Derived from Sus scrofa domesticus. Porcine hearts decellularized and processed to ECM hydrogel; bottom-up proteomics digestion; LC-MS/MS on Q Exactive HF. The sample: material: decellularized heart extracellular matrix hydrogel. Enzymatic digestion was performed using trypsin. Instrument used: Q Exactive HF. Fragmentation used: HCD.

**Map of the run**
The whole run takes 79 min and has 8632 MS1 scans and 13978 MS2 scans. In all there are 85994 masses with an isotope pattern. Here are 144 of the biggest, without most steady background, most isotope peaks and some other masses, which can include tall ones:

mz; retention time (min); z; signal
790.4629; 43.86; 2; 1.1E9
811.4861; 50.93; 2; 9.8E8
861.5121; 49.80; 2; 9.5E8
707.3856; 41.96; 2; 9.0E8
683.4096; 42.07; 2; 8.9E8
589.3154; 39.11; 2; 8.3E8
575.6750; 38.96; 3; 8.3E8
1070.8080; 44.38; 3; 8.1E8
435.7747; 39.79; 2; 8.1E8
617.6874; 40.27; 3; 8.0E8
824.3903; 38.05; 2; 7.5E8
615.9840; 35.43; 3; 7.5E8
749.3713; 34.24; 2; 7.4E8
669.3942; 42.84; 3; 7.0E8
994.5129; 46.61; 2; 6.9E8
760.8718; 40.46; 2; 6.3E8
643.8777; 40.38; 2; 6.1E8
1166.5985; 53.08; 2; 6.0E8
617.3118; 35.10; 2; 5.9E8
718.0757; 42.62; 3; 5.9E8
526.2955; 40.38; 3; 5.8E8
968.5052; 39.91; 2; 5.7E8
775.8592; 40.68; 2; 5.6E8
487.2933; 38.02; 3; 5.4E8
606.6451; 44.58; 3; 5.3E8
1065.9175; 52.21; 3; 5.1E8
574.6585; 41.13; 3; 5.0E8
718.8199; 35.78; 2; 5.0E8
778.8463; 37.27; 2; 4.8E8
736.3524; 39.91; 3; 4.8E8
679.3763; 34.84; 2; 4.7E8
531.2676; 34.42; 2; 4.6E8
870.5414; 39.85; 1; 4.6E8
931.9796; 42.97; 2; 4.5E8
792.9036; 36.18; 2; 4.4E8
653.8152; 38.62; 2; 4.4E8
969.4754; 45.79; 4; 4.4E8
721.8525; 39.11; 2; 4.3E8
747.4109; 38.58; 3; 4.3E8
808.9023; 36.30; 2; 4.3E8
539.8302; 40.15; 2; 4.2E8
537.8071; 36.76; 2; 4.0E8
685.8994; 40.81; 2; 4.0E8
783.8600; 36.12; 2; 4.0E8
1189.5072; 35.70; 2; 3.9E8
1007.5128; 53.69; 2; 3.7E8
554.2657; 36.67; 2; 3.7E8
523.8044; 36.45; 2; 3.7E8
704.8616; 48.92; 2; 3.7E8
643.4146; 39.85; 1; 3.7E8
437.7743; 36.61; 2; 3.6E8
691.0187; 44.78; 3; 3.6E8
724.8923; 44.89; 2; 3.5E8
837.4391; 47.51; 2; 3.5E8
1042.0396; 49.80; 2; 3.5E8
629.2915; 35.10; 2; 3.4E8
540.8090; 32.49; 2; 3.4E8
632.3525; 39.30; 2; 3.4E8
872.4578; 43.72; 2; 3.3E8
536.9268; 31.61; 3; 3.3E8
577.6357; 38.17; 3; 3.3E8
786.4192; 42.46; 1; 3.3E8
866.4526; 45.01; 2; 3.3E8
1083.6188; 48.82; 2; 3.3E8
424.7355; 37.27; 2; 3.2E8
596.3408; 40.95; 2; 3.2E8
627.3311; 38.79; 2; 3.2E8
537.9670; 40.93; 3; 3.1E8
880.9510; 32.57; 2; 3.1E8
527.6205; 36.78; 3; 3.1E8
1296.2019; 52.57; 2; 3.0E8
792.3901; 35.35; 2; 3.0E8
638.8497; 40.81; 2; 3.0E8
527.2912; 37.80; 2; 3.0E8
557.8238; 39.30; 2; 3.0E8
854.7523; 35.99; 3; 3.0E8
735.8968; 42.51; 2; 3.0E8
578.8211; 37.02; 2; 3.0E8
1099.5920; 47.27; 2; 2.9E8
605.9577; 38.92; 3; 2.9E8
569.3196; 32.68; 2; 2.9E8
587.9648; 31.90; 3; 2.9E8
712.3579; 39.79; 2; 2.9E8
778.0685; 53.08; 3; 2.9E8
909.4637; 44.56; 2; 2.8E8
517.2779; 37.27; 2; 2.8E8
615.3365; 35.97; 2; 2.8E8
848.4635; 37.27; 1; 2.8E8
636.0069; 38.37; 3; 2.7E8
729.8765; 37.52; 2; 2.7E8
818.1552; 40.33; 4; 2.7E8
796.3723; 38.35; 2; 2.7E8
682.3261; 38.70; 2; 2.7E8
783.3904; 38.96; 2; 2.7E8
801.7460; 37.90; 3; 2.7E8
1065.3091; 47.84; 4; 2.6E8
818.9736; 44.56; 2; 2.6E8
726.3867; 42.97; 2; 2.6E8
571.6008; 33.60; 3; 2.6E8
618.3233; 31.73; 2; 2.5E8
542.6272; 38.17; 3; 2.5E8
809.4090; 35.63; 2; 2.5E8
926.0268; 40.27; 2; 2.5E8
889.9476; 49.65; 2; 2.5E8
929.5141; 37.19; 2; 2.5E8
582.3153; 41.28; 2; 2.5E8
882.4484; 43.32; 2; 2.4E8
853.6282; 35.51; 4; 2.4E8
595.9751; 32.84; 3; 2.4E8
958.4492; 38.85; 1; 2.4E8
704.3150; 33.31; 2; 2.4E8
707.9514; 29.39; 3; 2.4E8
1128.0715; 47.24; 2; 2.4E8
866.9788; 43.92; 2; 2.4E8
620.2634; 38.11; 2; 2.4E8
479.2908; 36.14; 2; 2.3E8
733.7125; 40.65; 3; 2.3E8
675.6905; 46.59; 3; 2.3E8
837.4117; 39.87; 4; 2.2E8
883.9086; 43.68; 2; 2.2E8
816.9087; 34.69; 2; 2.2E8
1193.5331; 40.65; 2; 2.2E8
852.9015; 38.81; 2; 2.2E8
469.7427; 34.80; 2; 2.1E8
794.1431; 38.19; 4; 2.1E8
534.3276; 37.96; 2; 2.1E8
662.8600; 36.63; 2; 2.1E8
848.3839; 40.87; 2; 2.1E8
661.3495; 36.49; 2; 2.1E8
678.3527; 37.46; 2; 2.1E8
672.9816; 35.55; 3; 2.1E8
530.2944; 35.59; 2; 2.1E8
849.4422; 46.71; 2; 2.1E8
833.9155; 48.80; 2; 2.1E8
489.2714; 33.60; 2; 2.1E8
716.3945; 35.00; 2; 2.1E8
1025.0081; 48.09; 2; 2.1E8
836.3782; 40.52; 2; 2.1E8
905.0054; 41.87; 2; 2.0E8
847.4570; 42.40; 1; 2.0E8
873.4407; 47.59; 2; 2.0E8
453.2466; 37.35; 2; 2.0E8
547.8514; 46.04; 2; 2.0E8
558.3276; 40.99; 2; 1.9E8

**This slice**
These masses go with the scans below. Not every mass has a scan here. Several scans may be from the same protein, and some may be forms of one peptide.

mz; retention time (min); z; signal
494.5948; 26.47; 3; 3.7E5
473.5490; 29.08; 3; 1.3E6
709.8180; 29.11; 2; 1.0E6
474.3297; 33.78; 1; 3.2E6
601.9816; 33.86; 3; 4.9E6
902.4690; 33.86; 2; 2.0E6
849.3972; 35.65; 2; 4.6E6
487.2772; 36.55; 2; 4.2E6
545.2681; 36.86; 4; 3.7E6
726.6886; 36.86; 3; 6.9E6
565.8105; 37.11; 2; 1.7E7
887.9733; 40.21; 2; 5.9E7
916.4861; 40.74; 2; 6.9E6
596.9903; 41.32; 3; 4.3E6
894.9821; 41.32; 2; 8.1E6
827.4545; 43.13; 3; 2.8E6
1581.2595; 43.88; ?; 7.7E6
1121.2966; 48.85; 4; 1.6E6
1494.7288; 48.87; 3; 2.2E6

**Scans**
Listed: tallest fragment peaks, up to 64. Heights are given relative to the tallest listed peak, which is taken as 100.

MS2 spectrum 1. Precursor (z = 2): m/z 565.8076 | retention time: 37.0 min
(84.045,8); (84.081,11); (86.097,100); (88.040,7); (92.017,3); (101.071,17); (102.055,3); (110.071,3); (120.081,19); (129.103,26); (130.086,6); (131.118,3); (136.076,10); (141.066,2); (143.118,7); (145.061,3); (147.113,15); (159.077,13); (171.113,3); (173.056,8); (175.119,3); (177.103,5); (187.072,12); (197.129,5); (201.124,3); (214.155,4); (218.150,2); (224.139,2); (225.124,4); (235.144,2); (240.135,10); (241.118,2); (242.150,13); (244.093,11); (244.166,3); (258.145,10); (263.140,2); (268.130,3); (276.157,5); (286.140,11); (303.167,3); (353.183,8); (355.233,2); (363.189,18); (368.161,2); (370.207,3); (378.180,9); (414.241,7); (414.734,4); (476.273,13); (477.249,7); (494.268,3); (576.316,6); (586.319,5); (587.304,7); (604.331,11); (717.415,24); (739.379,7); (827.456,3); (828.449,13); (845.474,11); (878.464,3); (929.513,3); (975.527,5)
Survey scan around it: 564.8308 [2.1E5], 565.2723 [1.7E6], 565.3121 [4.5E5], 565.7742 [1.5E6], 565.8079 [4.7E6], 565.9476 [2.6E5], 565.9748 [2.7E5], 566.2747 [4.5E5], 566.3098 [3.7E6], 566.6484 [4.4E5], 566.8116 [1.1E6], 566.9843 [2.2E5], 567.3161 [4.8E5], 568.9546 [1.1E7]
Annotated peaks: y1 +K at 147.11 | y2 +E at 276.16 | y3 +S at 363.19 | y4 +L at 476.27 | y5 +Q at 604.33 | y6 +L at 717.42 | y7 +Q at 845.47 | b2 +DG at 173.06 | b3 +L at 286.14 | y1-H2O at 129.10 | y1-NH3 at 130.09 | y5-H2O at 586.32 | y5-NH3 at 587.30 | y7-H2O at 827.46 | y7-NH3 at 828.45 | b3-H2O at 268.13 | a1 at 88.04 | a2 at 145.06 | a3 at 258.15 | GL-CO internal at 143.12 | GL internal at 171.11 | LS internal at 201.12 | LQ-CO internal at 214.16 | LQ internal at 242.15 | LQL internal at 355.23 | QLQ internal at 370.21 | imm(E-H2O) at 84.05 | imm(K-NH3) at 84.08 | imm(L/I) at 86.10 | imm(Q) at 101.07 | imm(E) at 102.06
Proposed peptides:
  DGLQLQLSEK (very high)
Source protein: non-specific serine/threonine protein kinase (A0A8D1NFF7)
Probable co-eluting peptide: DAGFYVVC[Carbamidomethyl]AK/2 at m/z 565.27, with b2 at 187.07 | y2 at 218.15 | b3 at 244.09 | y3 at 378.18 | y4 at 477.25 | y5 at 576.32 | y6 at 739.38

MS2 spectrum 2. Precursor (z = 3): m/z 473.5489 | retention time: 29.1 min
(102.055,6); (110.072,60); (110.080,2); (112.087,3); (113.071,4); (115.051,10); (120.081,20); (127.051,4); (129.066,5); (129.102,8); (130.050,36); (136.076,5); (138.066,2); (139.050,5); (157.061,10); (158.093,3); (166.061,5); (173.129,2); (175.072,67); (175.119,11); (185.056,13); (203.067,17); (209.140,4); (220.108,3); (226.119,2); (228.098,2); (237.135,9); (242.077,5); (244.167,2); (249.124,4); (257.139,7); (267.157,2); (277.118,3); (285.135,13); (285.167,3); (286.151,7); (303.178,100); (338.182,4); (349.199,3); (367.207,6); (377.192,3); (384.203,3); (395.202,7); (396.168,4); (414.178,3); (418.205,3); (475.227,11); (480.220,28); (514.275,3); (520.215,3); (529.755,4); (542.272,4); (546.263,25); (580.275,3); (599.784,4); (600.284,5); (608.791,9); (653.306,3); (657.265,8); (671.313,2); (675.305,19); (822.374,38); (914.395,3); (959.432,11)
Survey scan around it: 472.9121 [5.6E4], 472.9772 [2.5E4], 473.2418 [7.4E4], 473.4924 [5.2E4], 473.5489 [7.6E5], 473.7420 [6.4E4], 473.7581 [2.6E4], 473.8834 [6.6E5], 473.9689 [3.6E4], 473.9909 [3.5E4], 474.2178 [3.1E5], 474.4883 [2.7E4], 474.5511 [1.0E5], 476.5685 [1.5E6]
Annotated peaks: y1 +R at 175.12 | y2 +Q at 303.18 | y3 +D at 418.21 | y4 +G at 475.23 | y5 +A at 546.26 | y6 +E at 675.31 | y7 +F at 822.37 | y8 +H at 959.43 | y8++ at 480.22 | y9++ +V at 529.76 | y10++ +T at 580.28 | y11++ +G at 608.79 | b2 +DS at 203.07 | y1-NH3 at 158.09 | y2-H2O at 285.17 | y2-NH3 at 286.15 | y11-H2O++ at 599.78 | b2-H2O at 185.06 | b3-H2O at 242.08 | a2 at 175.07 | AG internal at 129.07 | VH-CO internal at 209.14 | VH internal at 237.14 | FE-CO internal at 249.12 | HF-CO internal at 257.14 | FE internal at 277.12 | HF internal at 285.14 | TVH internal at 338.18 | VHF internal at 384.20 | GTVH internal at 395.20 | HFE-H2O internal at 396.17 | HFE internal at 414.18 | imm(E) at 102.06 | imm(H) at 110.07 | imm(R-NH3) at 112.09 | imm(F) at 120.08 | y11-H2O++ isotope at 600.28
Proposed peptides:
  DSGTVHFEAGDQR (very high)
Source protein: non-specific serine/threonine protein kinase (A0A8D1NFF7)

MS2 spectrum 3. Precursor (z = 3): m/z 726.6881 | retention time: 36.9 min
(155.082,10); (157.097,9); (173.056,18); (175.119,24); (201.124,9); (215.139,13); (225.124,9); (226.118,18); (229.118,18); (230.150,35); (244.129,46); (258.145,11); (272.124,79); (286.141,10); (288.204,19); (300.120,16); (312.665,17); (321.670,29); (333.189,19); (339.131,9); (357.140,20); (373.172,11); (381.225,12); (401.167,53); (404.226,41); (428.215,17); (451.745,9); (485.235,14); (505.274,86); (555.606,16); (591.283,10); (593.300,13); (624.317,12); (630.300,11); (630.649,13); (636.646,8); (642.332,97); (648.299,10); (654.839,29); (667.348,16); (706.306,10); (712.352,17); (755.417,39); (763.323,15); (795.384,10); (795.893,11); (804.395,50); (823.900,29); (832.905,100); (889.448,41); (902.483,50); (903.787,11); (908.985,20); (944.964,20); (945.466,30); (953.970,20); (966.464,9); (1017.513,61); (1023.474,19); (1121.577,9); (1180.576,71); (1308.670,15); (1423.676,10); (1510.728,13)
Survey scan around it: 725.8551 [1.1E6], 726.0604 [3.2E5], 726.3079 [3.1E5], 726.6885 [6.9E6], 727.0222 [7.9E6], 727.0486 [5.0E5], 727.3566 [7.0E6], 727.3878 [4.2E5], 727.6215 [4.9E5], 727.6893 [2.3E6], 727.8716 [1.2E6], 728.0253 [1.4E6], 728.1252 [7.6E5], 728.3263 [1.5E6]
Annotated peaks: y1 +R at 175.12 | y3 +GT at 333.19 | y4 +A at 404.23 | y5 +T at 505.27 | y6 +H at 642.33 | y6++ at 321.67 | y7 +L at 755.42 | y8 +F at 902.48 | y8++ at 451.75 | y9 +D at 1017.51 | y10 +Y at 1180.58 | y11 +K at 1308.67 | y11++ at 654.84 | y12++ +D at 712.35 | y13 +S at 1510.73 | y14++ +P at 804.40 | y15++ +G at 832.91 | y16++ +L at 889.45 | y17++ +E at 953.97 | b2 +DG at 173.06 | b3 +V at 272.12 | b4 +E at 401.17 | y6-H2O at 624.32 | y6-H2O++ at 312.67 | y14-H2O++ at 795.38 | y15-H2O++ at 823.90 | y17-H2O++ at 944.96 | a3 at 244.13 | a4 at 373.17 | GP internal at 155.08 | GV internal at 157.10 | VE-CO internal at 201.12 | VE internal at 229.12 | GVE internal at 286.14 | PSD internal at 300.12 | GPSD internal at 357.14 | PSDK internal at 428.22 | PSDKYD internal at 706.31 | y17-H2O++ isotope at 945.47
Proposed peptides:
  DGVELGPSDKYDFLHTAGTR (very high)
Source protein: non-specific serine/threonine protein kinase (A0A8D1NFF7)

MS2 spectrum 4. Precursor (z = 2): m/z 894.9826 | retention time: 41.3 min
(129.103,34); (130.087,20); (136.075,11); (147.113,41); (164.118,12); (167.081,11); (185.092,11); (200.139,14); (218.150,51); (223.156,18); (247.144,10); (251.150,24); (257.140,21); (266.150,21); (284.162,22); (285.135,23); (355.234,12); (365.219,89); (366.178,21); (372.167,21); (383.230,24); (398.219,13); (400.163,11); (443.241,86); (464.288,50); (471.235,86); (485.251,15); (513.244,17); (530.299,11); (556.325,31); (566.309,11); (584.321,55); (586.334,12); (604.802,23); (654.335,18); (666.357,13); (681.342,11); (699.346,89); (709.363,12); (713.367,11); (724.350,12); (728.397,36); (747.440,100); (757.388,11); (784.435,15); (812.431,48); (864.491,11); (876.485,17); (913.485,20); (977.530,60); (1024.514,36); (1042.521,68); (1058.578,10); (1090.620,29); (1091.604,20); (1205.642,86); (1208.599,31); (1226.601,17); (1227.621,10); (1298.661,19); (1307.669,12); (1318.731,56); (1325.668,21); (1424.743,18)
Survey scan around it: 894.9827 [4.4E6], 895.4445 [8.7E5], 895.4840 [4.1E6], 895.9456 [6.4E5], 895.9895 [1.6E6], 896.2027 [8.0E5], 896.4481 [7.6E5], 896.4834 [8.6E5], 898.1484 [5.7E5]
Annotated peaks: y1 +K at 147.11 | y2 +A at 218.15 | y3 +F at 365.22 | y4 +V at 464.29 | y7 +PSV at 747.44 | y8 +E at 876.49 | y9 +T at 977.53 | y10 +I at 1090.62 | y11 +D at 1205.64 | y12 +L at 1318.73 | y13++ +H at 728.40 | b4 at 471.24 | b5 +L at 584.32 | b6 +D at 699.35 | b7 +I at 812.43 | b8 +T at 913.49 | b9 +E at 1042.52 | b11 +PS at 1226.60 | b12 +V at 1325.67 | b13 +V at 1424.74 | y1-H2O at 129.10 | y1-NH3 at 130.09 | y2-H2O at 200.14 | b5-H2O at 566.31 | b6-H2O at 681.34 | b9-H2O at 1024.51 | b11-H2O at 1208.60 | b11-H2O++ at 604.80 | b12-H2O at 1307.67 | b12-H2O++ at 654.34 | a4 at 443.24 | a5 at 556.33 | a7 at 784.44 | PS-H2O internal at 167.08 | PS internal at 185.09 | HL-CO internal at 223.16 | VF internal at 247.14 | HL internal at 251.15 | FH-CO internal at 257.14 | PSV-H2O internal at 266.15 | PSV internal at 284.16 | FH internal at 285.14 | HLD internal at 366.18 | SFH internal at 372.17 | PSVV internal at 383.23 | FHL internal at 398.22 | SFHL internal at 485.25 | FHLD internal at 513.24 | PSVVF internal at 530.30
Proposed peptides:
  VSFHLDITEPSVVFAK (very high)
Source protein: non-specific serine/threonine protein kinase (A0A8D1NFF7)

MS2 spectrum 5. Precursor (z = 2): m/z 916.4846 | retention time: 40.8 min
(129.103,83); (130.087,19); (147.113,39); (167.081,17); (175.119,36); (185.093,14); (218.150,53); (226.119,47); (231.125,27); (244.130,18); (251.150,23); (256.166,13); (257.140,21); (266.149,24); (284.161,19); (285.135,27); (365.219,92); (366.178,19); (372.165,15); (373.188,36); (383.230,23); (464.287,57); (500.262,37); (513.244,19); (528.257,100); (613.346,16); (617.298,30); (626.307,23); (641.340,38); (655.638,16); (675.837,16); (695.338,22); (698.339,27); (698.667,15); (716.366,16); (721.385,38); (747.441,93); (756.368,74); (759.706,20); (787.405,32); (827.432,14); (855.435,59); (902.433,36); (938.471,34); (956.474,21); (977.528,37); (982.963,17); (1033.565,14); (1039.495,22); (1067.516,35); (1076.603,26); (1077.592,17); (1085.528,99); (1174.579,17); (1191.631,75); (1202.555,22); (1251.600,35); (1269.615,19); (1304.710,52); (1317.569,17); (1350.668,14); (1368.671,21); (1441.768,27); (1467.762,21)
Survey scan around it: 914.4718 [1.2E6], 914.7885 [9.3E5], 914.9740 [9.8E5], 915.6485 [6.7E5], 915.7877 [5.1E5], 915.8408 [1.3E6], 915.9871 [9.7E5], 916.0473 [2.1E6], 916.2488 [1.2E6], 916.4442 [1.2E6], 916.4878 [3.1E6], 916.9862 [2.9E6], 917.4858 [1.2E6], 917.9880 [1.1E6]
Annotated peaks: y1 +K at 147.11 | y2 +A at 218.15 | y3 +F at 365.22 | y4 +V at 464.29 | y7 +PSV at 747.44 | y9 +TE at 977.53 | y10 +V at 1076.60 | y11 +D at 1191.63 | y12 +L at 1304.71 | y13 +H at 1441.77 | y13++ at 721.39 | b2 +[Carbamidomethyl]-VS at 244.13 | b4 +FH at 528.26 | b5 +L at 641.34 | b6 +D at 756.37 | b7 +V at 855.44 | b8 +T at 956.47 | b9 +E at 1085.53 | b11 +PS at 1269.62 | b12 +V at 1368.67 | b13 +V at 1467.76 | y1-NH3 at 130.09 | b2-H2O at 226.12 | b3-H2O at 373.19 | b8-H2O at 938.47 | b9-H2O at 1067.52 | b11-H2O at 1251.60 | b11-H2O++ at 626.31 | b12-H2O at 1350.67 | b12-H2O++ at 675.84 | a1 at 129.10 | a4 at 500.26 | a5 at 613.35 | PS-H2O internal at 167.08 | PS internal at 185.09 | HL internal at 251.15 | FH-CO internal at 257.14 | PSV-H2O internal at 266.15 | PSV internal at 284.16 | FH internal at 285.14 | HLD internal at 366.18 | SFH internal at 372.17 | PSVV internal at 383.23 | FHLD internal at 513.24
Proposed peptides:
  [Carbamidomethyl]-VSFHLDVTEPSVVFAK (low)
Source protein: non-specific serine/threonine protein kinase (A0A8D1NFF7), if the peptide is right

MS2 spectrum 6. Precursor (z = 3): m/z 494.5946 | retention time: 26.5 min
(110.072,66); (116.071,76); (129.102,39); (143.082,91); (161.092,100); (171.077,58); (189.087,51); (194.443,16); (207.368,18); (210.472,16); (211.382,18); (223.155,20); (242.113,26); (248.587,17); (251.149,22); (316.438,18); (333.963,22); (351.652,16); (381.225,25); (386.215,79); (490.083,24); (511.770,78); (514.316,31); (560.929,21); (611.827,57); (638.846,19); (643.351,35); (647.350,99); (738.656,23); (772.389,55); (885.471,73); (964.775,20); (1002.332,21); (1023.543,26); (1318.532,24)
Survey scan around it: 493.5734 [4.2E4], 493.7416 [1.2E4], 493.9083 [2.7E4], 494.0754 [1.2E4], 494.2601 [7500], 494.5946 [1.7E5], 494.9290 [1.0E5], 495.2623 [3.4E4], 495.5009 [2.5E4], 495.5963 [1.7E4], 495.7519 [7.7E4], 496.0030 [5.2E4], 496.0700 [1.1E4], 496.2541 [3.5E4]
Annotated peaks: y3 +PNR at 386.22 | y4 +K at 514.32 | y5 +E at 643.35 | y6 +E at 772.39 | y7 +L at 885.47 | y8++ +H at 511.77 | y10++ +SL at 611.83 | y11++ +A at 647.35 | b2 +ST at 189.09 | y11-NH3++ at 638.85 | b2-H2O at 171.08 | b3-H2O at 242.11 | a2 at 161.09 | LH-CO internal at 223.16 | LH internal at 251.15 | imm(H) at 110.07
Proposed peptides:
  STASLHLEEKPNR (very high)
Source protein: non-specific serine/threonine protein kinase (A0A8D1NFF7)

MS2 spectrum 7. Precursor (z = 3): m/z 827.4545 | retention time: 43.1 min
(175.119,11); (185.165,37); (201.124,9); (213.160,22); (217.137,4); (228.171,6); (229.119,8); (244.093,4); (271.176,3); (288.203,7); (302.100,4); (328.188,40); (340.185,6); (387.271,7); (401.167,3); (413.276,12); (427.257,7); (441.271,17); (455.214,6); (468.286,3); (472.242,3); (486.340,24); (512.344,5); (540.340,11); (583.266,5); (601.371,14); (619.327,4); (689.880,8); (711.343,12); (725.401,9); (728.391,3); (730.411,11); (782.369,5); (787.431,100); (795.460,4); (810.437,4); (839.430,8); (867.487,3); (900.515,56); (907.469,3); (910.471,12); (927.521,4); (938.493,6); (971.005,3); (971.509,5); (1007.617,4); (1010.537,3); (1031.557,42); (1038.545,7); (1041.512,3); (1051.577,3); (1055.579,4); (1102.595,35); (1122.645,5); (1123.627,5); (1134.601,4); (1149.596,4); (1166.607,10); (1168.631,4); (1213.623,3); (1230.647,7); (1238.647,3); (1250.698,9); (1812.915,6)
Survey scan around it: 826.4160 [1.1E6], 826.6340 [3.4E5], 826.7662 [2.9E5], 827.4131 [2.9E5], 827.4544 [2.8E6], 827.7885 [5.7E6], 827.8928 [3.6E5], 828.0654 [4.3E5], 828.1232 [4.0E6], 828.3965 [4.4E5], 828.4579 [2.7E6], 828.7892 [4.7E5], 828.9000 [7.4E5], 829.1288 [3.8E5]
Annotated peaks: y1 +R at 175.12 | y2 +L at 288.20 | y3 +V at 387.27 | y4 +V at 486.34 | y5 +D at 601.37 | y6 +E at 730.41 | y7 +G at 787.43 | y8 +L at 900.52 | y9 +M at 1031.56 | y10 +A at 1102.60 | y11 +Q at 1230.65 | y16 at 1812.92 | y17++ +K at 971.01 | y20++ +DIV at 1134.60 | b2 +LV at 213.16 | b3 +D at 328.19 | b4 +I at 441.27 | b5 +V at 540.34 | b9 at 1007.62 | b10 +D at 1122.65 | b11 +Q at 1250.70 | b12++ +Q at 689.88 | b13++ +A at 725.40 | y2-NH3 at 271.18 | y11-NH3 at 1213.62 | b19-H2O++ at 1038.55 | a2 at 185.17 | a4 at 413.28 | a5 at 512.34 | DI-CO internal at 201.12 | VK internal at 228.17 | DI internal at 229.12 | DQ internal at 244.09 | GED internal at 302.10 | PLE internal at 340.19 | GEDV internal at 401.17 | VDIV internal at 427.26 | PLED internal at 455.21 | y17++ isotope at 971.51
Proposed peptides:
  LVDIVKPLEDQQAMLGEDVVLR (very high)
Source protein: non-specific serine/threonine protein kinase (A0A8D1NFF7)

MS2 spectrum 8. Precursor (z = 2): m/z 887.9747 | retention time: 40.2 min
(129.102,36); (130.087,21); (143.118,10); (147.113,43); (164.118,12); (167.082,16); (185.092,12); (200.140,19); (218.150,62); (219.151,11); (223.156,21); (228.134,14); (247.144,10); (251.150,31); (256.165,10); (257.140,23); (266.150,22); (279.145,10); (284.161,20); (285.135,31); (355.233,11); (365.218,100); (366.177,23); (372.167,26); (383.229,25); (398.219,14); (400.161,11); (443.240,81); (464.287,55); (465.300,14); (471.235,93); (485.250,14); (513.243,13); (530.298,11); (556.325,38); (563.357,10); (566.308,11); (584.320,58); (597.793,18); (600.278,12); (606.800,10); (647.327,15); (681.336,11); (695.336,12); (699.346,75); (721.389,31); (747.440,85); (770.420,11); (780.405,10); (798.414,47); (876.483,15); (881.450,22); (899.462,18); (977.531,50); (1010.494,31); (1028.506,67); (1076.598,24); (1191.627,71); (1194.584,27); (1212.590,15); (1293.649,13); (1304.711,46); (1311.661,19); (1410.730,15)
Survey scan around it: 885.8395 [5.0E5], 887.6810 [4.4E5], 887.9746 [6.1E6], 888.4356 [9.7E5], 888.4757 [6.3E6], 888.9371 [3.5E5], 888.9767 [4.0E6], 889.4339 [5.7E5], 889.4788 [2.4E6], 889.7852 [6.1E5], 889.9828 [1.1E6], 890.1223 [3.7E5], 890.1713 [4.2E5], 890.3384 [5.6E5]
Annotated peaks: y1 +K at 147.11 | y2 +A at 218.15 | y3 +F at 365.22 | y4 +V at 464.29 | y5 +V at 563.36 | y7 +PS at 747.44 | y8 +E at 876.48 | y9 +T at 977.53 | y10 +V at 1076.60 | y11 +D at 1191.63 | y12 +L at 1304.71 | y13++ +H at 721.39 | b4 at 471.24 | b5 +L at 584.32 | b6 +D at 699.35 | b7 +V at 798.41 | b8 +T at 899.46 | b9 +E at 1028.51 | b11 +PS at 1212.59 | b11++ at 606.80 | b12 +V at 1311.66 | b13 +V at 1410.73 | y1-H2O at 129.10 | y1-NH3 at 130.09 | y2-H2O at 200.14 | b5-H2O at 566.31 | b6-H2O at 681.34 | b7-H2O at 780.41 | b8-H2O at 881.45 | b9-H2O at 1010.49 | b11-H2O at 1194.58 | b11-H2O++ at 597.79 | b12-H2O at 1293.65 | b12-H2O++ at 647.33 | a4 at 443.24 | a5 at 556.33 | a7 at 770.42 | PS-H2O internal at 167.08 | PS internal at 185.09 | VF-CO internal at 219.15 | HL-CO internal at 223.16 | VF internal at 247.14 | HL internal at 251.15 | FH-CO internal at 257.14 | PSV-H2O internal at 266.15 | PSV internal at 284.16 | FH internal at 285.14 | HLD internal at 366.18 | SFH internal at 372.17 | PSVV internal at 383.23 | FHL internal at 398.22 | SFHL internal at 485.25 | FHLD internal at 513.24 | PSVVF internal at 530.30
Proposed peptides:
  VSFHLDVTEPSVVFAK (very high)
Source protein: non-specific serine/threonine protein kinase (A0A8D1NFF7)

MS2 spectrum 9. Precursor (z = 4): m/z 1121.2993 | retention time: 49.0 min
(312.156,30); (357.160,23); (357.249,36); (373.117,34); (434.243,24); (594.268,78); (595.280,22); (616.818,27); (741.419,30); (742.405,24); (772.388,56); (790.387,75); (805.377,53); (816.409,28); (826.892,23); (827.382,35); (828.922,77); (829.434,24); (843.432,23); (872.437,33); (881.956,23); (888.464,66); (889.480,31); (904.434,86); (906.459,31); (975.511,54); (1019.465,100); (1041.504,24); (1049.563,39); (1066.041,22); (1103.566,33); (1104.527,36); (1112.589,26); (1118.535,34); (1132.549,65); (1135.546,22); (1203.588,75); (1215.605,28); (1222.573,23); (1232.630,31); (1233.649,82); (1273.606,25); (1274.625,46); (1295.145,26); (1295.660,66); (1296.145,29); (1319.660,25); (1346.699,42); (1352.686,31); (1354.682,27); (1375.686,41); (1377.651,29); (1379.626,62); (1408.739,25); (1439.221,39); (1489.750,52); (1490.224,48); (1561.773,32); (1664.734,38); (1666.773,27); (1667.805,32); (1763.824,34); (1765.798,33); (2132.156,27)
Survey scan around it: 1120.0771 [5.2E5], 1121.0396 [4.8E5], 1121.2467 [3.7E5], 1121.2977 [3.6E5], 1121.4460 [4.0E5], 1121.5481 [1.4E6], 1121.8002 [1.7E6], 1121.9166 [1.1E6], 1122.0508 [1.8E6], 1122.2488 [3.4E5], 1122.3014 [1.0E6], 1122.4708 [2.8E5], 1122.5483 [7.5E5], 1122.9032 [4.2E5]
Annotated peaks: y3 +WTK at 434.24 | y4 +C[Carbamidomethyl] at 594.27 | y6 +PV at 790.39 | y7 +N at 904.43 | y8 +D at 1019.47 | y9 +L at 1132.55 | y10 +A at 1203.59 | y11 +A at 1274.63 | y12 +T at 1375.69 | y14 +C[Carbamidomethyl]E at 1664.73 | y15 +V at 1763.82 | b7 at 741.42 | b9 +FS at 975.51 | b10 +Q at 1103.57 | b11 +E at 1232.63 | b11++ at 616.82 | b14 +LTD at 1561.77 | b27++ at 1489.75 | y6-H2O at 772.39 | b3-H2O at 312.16 | b11-NH3 at 1215.61 | b16-H2O++ at 872.44 | b20-NH3++ at 1066.04 | b24-NH3++ at 1295.15 | PVC[Carbamidomethyl] internal at 357.16
Proposed peptides:
  VTEKPSVFSQELTDVTVTEGEDLTLVC[Carbamidomethyl]ETAALDNPVC[Carbamidomethyl]WTK (high)
Source protein: non-specific serine/threonine protein kinase (A0A8D1NFF7)

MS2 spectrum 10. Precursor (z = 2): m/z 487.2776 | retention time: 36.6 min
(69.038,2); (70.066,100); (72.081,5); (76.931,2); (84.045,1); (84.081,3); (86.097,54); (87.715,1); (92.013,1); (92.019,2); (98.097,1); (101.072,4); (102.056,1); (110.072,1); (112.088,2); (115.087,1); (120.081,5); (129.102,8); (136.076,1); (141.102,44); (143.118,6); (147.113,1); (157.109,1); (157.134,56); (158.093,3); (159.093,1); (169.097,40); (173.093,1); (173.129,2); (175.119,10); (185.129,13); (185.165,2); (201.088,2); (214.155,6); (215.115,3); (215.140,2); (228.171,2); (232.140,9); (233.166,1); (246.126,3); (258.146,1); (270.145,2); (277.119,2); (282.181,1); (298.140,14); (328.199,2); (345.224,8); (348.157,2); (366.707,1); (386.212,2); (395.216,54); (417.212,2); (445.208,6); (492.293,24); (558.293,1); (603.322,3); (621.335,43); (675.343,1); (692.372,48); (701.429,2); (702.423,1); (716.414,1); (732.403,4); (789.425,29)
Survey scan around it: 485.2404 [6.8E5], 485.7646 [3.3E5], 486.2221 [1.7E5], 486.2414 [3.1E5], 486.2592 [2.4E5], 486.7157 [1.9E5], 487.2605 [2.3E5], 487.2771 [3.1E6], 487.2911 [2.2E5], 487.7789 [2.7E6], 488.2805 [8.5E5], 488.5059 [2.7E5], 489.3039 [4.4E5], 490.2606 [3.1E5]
Annotated peaks: y1 +R at 175.12 | y2 +G at 232.14 | y3 +I at 345.22 | y4 +F at 492.29 | y5 +E at 621.34 | y6 +A at 692.37 | y7 +P at 789.43 | y7++ at 395.22 | b2 +AL at 185.13 | b3 +P at 282.18 | y1-H2O at 157.11 | y1-NH3 at 158.09 | y2-NH3 at 215.12 | y3-NH3 at 328.20 | y5-H2O at 603.32 | y6-NH3 at 675.34 | y7-H2O++ at 386.21 | a2 at 157.13 | PA-CO internal at 141.10 | PA internal at 169.10 | AE-CO internal at 173.09 | AE internal at 201.09 | EF internal at 277.12 | PAE internal at 298.14 | AEF internal at 348.16 | PAEF internal at 445.21 | PAEFI internal at 558.29 | imm(P) at 70.07 | imm(E-H2O) at 84.05 | imm(L/I) at 86.10 | imm(E) at 102.06 | imm(R-NH3) at 112.09 | imm(F) at 120.08
Proposed peptides:
  ALPAEFIGR (very high)
Source protein: non-specific serine/threonine protein kinase (A0A8D1NFF7)

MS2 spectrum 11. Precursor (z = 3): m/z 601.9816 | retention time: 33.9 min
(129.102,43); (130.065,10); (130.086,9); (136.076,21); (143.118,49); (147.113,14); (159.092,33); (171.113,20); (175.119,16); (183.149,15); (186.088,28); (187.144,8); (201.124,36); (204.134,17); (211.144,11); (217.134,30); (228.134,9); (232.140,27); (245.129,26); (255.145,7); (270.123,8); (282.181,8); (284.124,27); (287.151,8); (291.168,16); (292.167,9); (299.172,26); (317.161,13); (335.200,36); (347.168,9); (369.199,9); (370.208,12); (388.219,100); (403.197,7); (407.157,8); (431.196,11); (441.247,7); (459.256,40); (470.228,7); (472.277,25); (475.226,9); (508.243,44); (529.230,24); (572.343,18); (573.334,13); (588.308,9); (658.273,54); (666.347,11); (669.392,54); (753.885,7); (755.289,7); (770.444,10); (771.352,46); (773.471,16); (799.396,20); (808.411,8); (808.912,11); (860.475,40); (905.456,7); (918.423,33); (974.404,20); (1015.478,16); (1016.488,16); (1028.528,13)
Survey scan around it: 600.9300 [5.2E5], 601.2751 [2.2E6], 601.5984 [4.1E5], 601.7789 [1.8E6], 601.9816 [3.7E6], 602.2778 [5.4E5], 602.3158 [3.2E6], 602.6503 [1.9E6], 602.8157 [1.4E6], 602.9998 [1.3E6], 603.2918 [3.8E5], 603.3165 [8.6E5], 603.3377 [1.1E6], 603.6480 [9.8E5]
Annotated peaks: y1 +K at 147.11 | y2 +G at 204.13 | y3 +S at 291.17 | y4 +P at 388.22 | y5 +A at 459.26 | y6 +L at 572.34 | y7 +P at 669.39 | y7++ at 335.20 | y8 +T at 770.44 | y10 +EE at 1028.53 | b2 +AV at 171.11 | b3 +Q at 299.17 | b7 at 905.46 | y1-H2O at 129.10 | y1-NH3 at 130.09 | y4-H2O at 370.21 | y5-H2O at 441.25 | y14-H2O++ at 808.41 | b8-H2O at 1016.49 | a2 at 143.12 | PL-CO internal at 183.15 | PL internal at 211.14 | VQ internal at 228.13 | PLA internal at 282.18 | YK internal at 292.17 | imm(Y) at 136.08 | imm(W) at 159.09 | y14-H2O++ isotope at 808.91
Proposed peptides:
  AVQWYKEETPLAPSGK (very high)
Source protein: non-specific serine/threonine protein kinase (A0A8D1NFF7)

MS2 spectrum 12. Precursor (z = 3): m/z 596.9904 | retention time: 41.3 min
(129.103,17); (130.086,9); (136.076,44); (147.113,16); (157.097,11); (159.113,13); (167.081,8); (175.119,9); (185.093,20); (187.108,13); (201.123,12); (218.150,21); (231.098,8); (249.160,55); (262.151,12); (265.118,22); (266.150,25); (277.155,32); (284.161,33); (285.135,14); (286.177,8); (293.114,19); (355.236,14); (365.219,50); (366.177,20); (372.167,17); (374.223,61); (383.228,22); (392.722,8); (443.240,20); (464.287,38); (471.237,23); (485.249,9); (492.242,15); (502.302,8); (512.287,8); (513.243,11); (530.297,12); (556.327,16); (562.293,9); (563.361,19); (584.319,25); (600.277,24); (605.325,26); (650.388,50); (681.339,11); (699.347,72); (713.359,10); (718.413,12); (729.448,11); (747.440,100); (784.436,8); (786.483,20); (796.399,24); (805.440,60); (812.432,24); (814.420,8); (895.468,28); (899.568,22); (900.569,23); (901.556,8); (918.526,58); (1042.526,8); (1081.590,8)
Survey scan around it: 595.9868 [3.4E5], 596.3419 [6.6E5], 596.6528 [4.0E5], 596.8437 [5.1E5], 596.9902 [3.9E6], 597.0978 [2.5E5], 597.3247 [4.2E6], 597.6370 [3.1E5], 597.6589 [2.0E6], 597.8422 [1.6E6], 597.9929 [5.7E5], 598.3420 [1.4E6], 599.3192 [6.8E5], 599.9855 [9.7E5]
Same neutral mass as scan 4, at another charge and at about the same time. Shared peaks include scan 4's b6, b7, b9, y1, y2, y3, y4 and y7.
Annotated peaks: y1 +K at 147.11 | y2 +A at 218.15 | y3 +F at 365.22 | y4 +V at 464.29 | y5 +V at 563.36 | y6 +S at 650.39 | y7 +P at 747.44 | y7++ at 374.22 | b2 +VS at 187.11 | b4 +FH at 471.24 | b5 +L at 584.32 | b6 +D at 699.35 | b7 +I at 812.43 | b9 +TE at 1042.53 | y1-H2O at 129.10 | y1-NH3 at 130.09 | y2-NH3 at 201.12 | b6-H2O at 681.34 | b8-H2O at 895.47 | a2 at 159.11 | a4 at 443.24 | a5 at 556.33 | a7 at 784.44 | PS-CO internal at 157.10 | PS-H2O internal at 167.08 | PS internal at 185.09 | TE internal at 231.10 | PSV-H2O internal at 266.15 | PSV internal at 284.16 | FH internal at 285.14 | SVV internal at 286.18 | HLD internal at 366.18 | SFH internal at 372.17 | PSVV internal at 383.23 | SFHL internal at 485.25 | FHLD internal at 513.24 | PSVVF internal at 530.30
Proposed peptides:
  VSFHLDITEPSVVFAK (very high)
Source protein: non-specific serine/threonine protein kinase (A0A8D1NFF7)

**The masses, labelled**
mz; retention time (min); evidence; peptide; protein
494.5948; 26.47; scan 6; STASLHLEEKPNR; non-specific serine/threonine protein kinase (A0A8D1NFF7)
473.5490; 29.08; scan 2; DSGTVHFEAGDQR; non-specific serine/threonine protein kinase (A0A8D1NFF7)
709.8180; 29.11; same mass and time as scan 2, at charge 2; DSGTVHFEAGDQR; non-specific serine/threonine protein kinase (A0A8D1NFF7)
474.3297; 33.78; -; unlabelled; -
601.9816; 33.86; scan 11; AVQWYKEETPLAPSGK; non-specific serine/threonine protein kinase (A0A8D1NFF7)
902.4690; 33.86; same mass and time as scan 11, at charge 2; AVQWYKEETPLAPSGK; non-specific serine/threonine protein kinase (A0A8D1NFF7)
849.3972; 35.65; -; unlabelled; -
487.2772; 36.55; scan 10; ALPAEFIGR; non-specific serine/threonine protein kinase (A0A8D1NFF7)
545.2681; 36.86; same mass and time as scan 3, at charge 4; DGVELGPSDKYDFLHTAGTR; non-specific serine/threonine protein kinase (A0A8D1NFF7)
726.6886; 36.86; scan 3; DGVELGPSDKYDFLHTAGTR; non-specific serine/threonine protein kinase (A0A8D1NFF7)
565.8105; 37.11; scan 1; DGLQLQLSEK; non-specific serine/threonine protein kinase (A0A8D1NFF7)
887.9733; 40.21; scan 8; VSFHLDVTEPSVVFAK; non-specific serine/threonine protein kinase (A0A8D1NFF7)
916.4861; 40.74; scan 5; [Carbamidomethyl]-VSFHLDVTEPSVVFAK (uncertain); non-specific serine/threonine protein kinase (A0A8D1NFF7), if the peptide is right
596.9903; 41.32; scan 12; VSFHLDITEPSVVFAK; non-specific serine/threonine protein kinase (A0A8D1NFF7)
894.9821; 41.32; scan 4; VSFHLDITEPSVVFAK; non-specific serine/threonine protein kinase (A0A8D1NFF7)
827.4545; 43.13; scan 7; LVDIVKPLEDQQAMLGEDVVLR; non-specific serine/threonine protein kinase (A0A8D1NFF7)
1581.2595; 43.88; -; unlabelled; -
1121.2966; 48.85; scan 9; VTEKPSVFSQELTDVTVTEGEDLTLVC[Carbamidomethyl]ETAALDNPVC[Carbamidomethyl]WTK; non-specific serine/threonine protein kinase (A0A8D1NFF7)
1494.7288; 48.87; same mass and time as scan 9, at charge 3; VTEKPSVFSQELTDVTVTEGEDLTLVC[Carbamidomethyl]ETAALDNPVC[Carbamidomethyl]WTK; non-specific serine/threonine protein kinase (A0A8D1NFF7)

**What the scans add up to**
- Scans 1, 2, 3, 4, 6, 7, 8, 9, 10, 11 and 12: 10 peptides of non-specific serine/threonine protein kinase (A0A8D1NFF7). These scans cover residues 1120-1135, 1580-1595, 2268-2277, 2825-2840, 3009-3028, 3153-3174, 3232-3244, 3399-3411, 3418-3457 and 3598-3606 of its 7155 residues. Scan 5 may belong here too.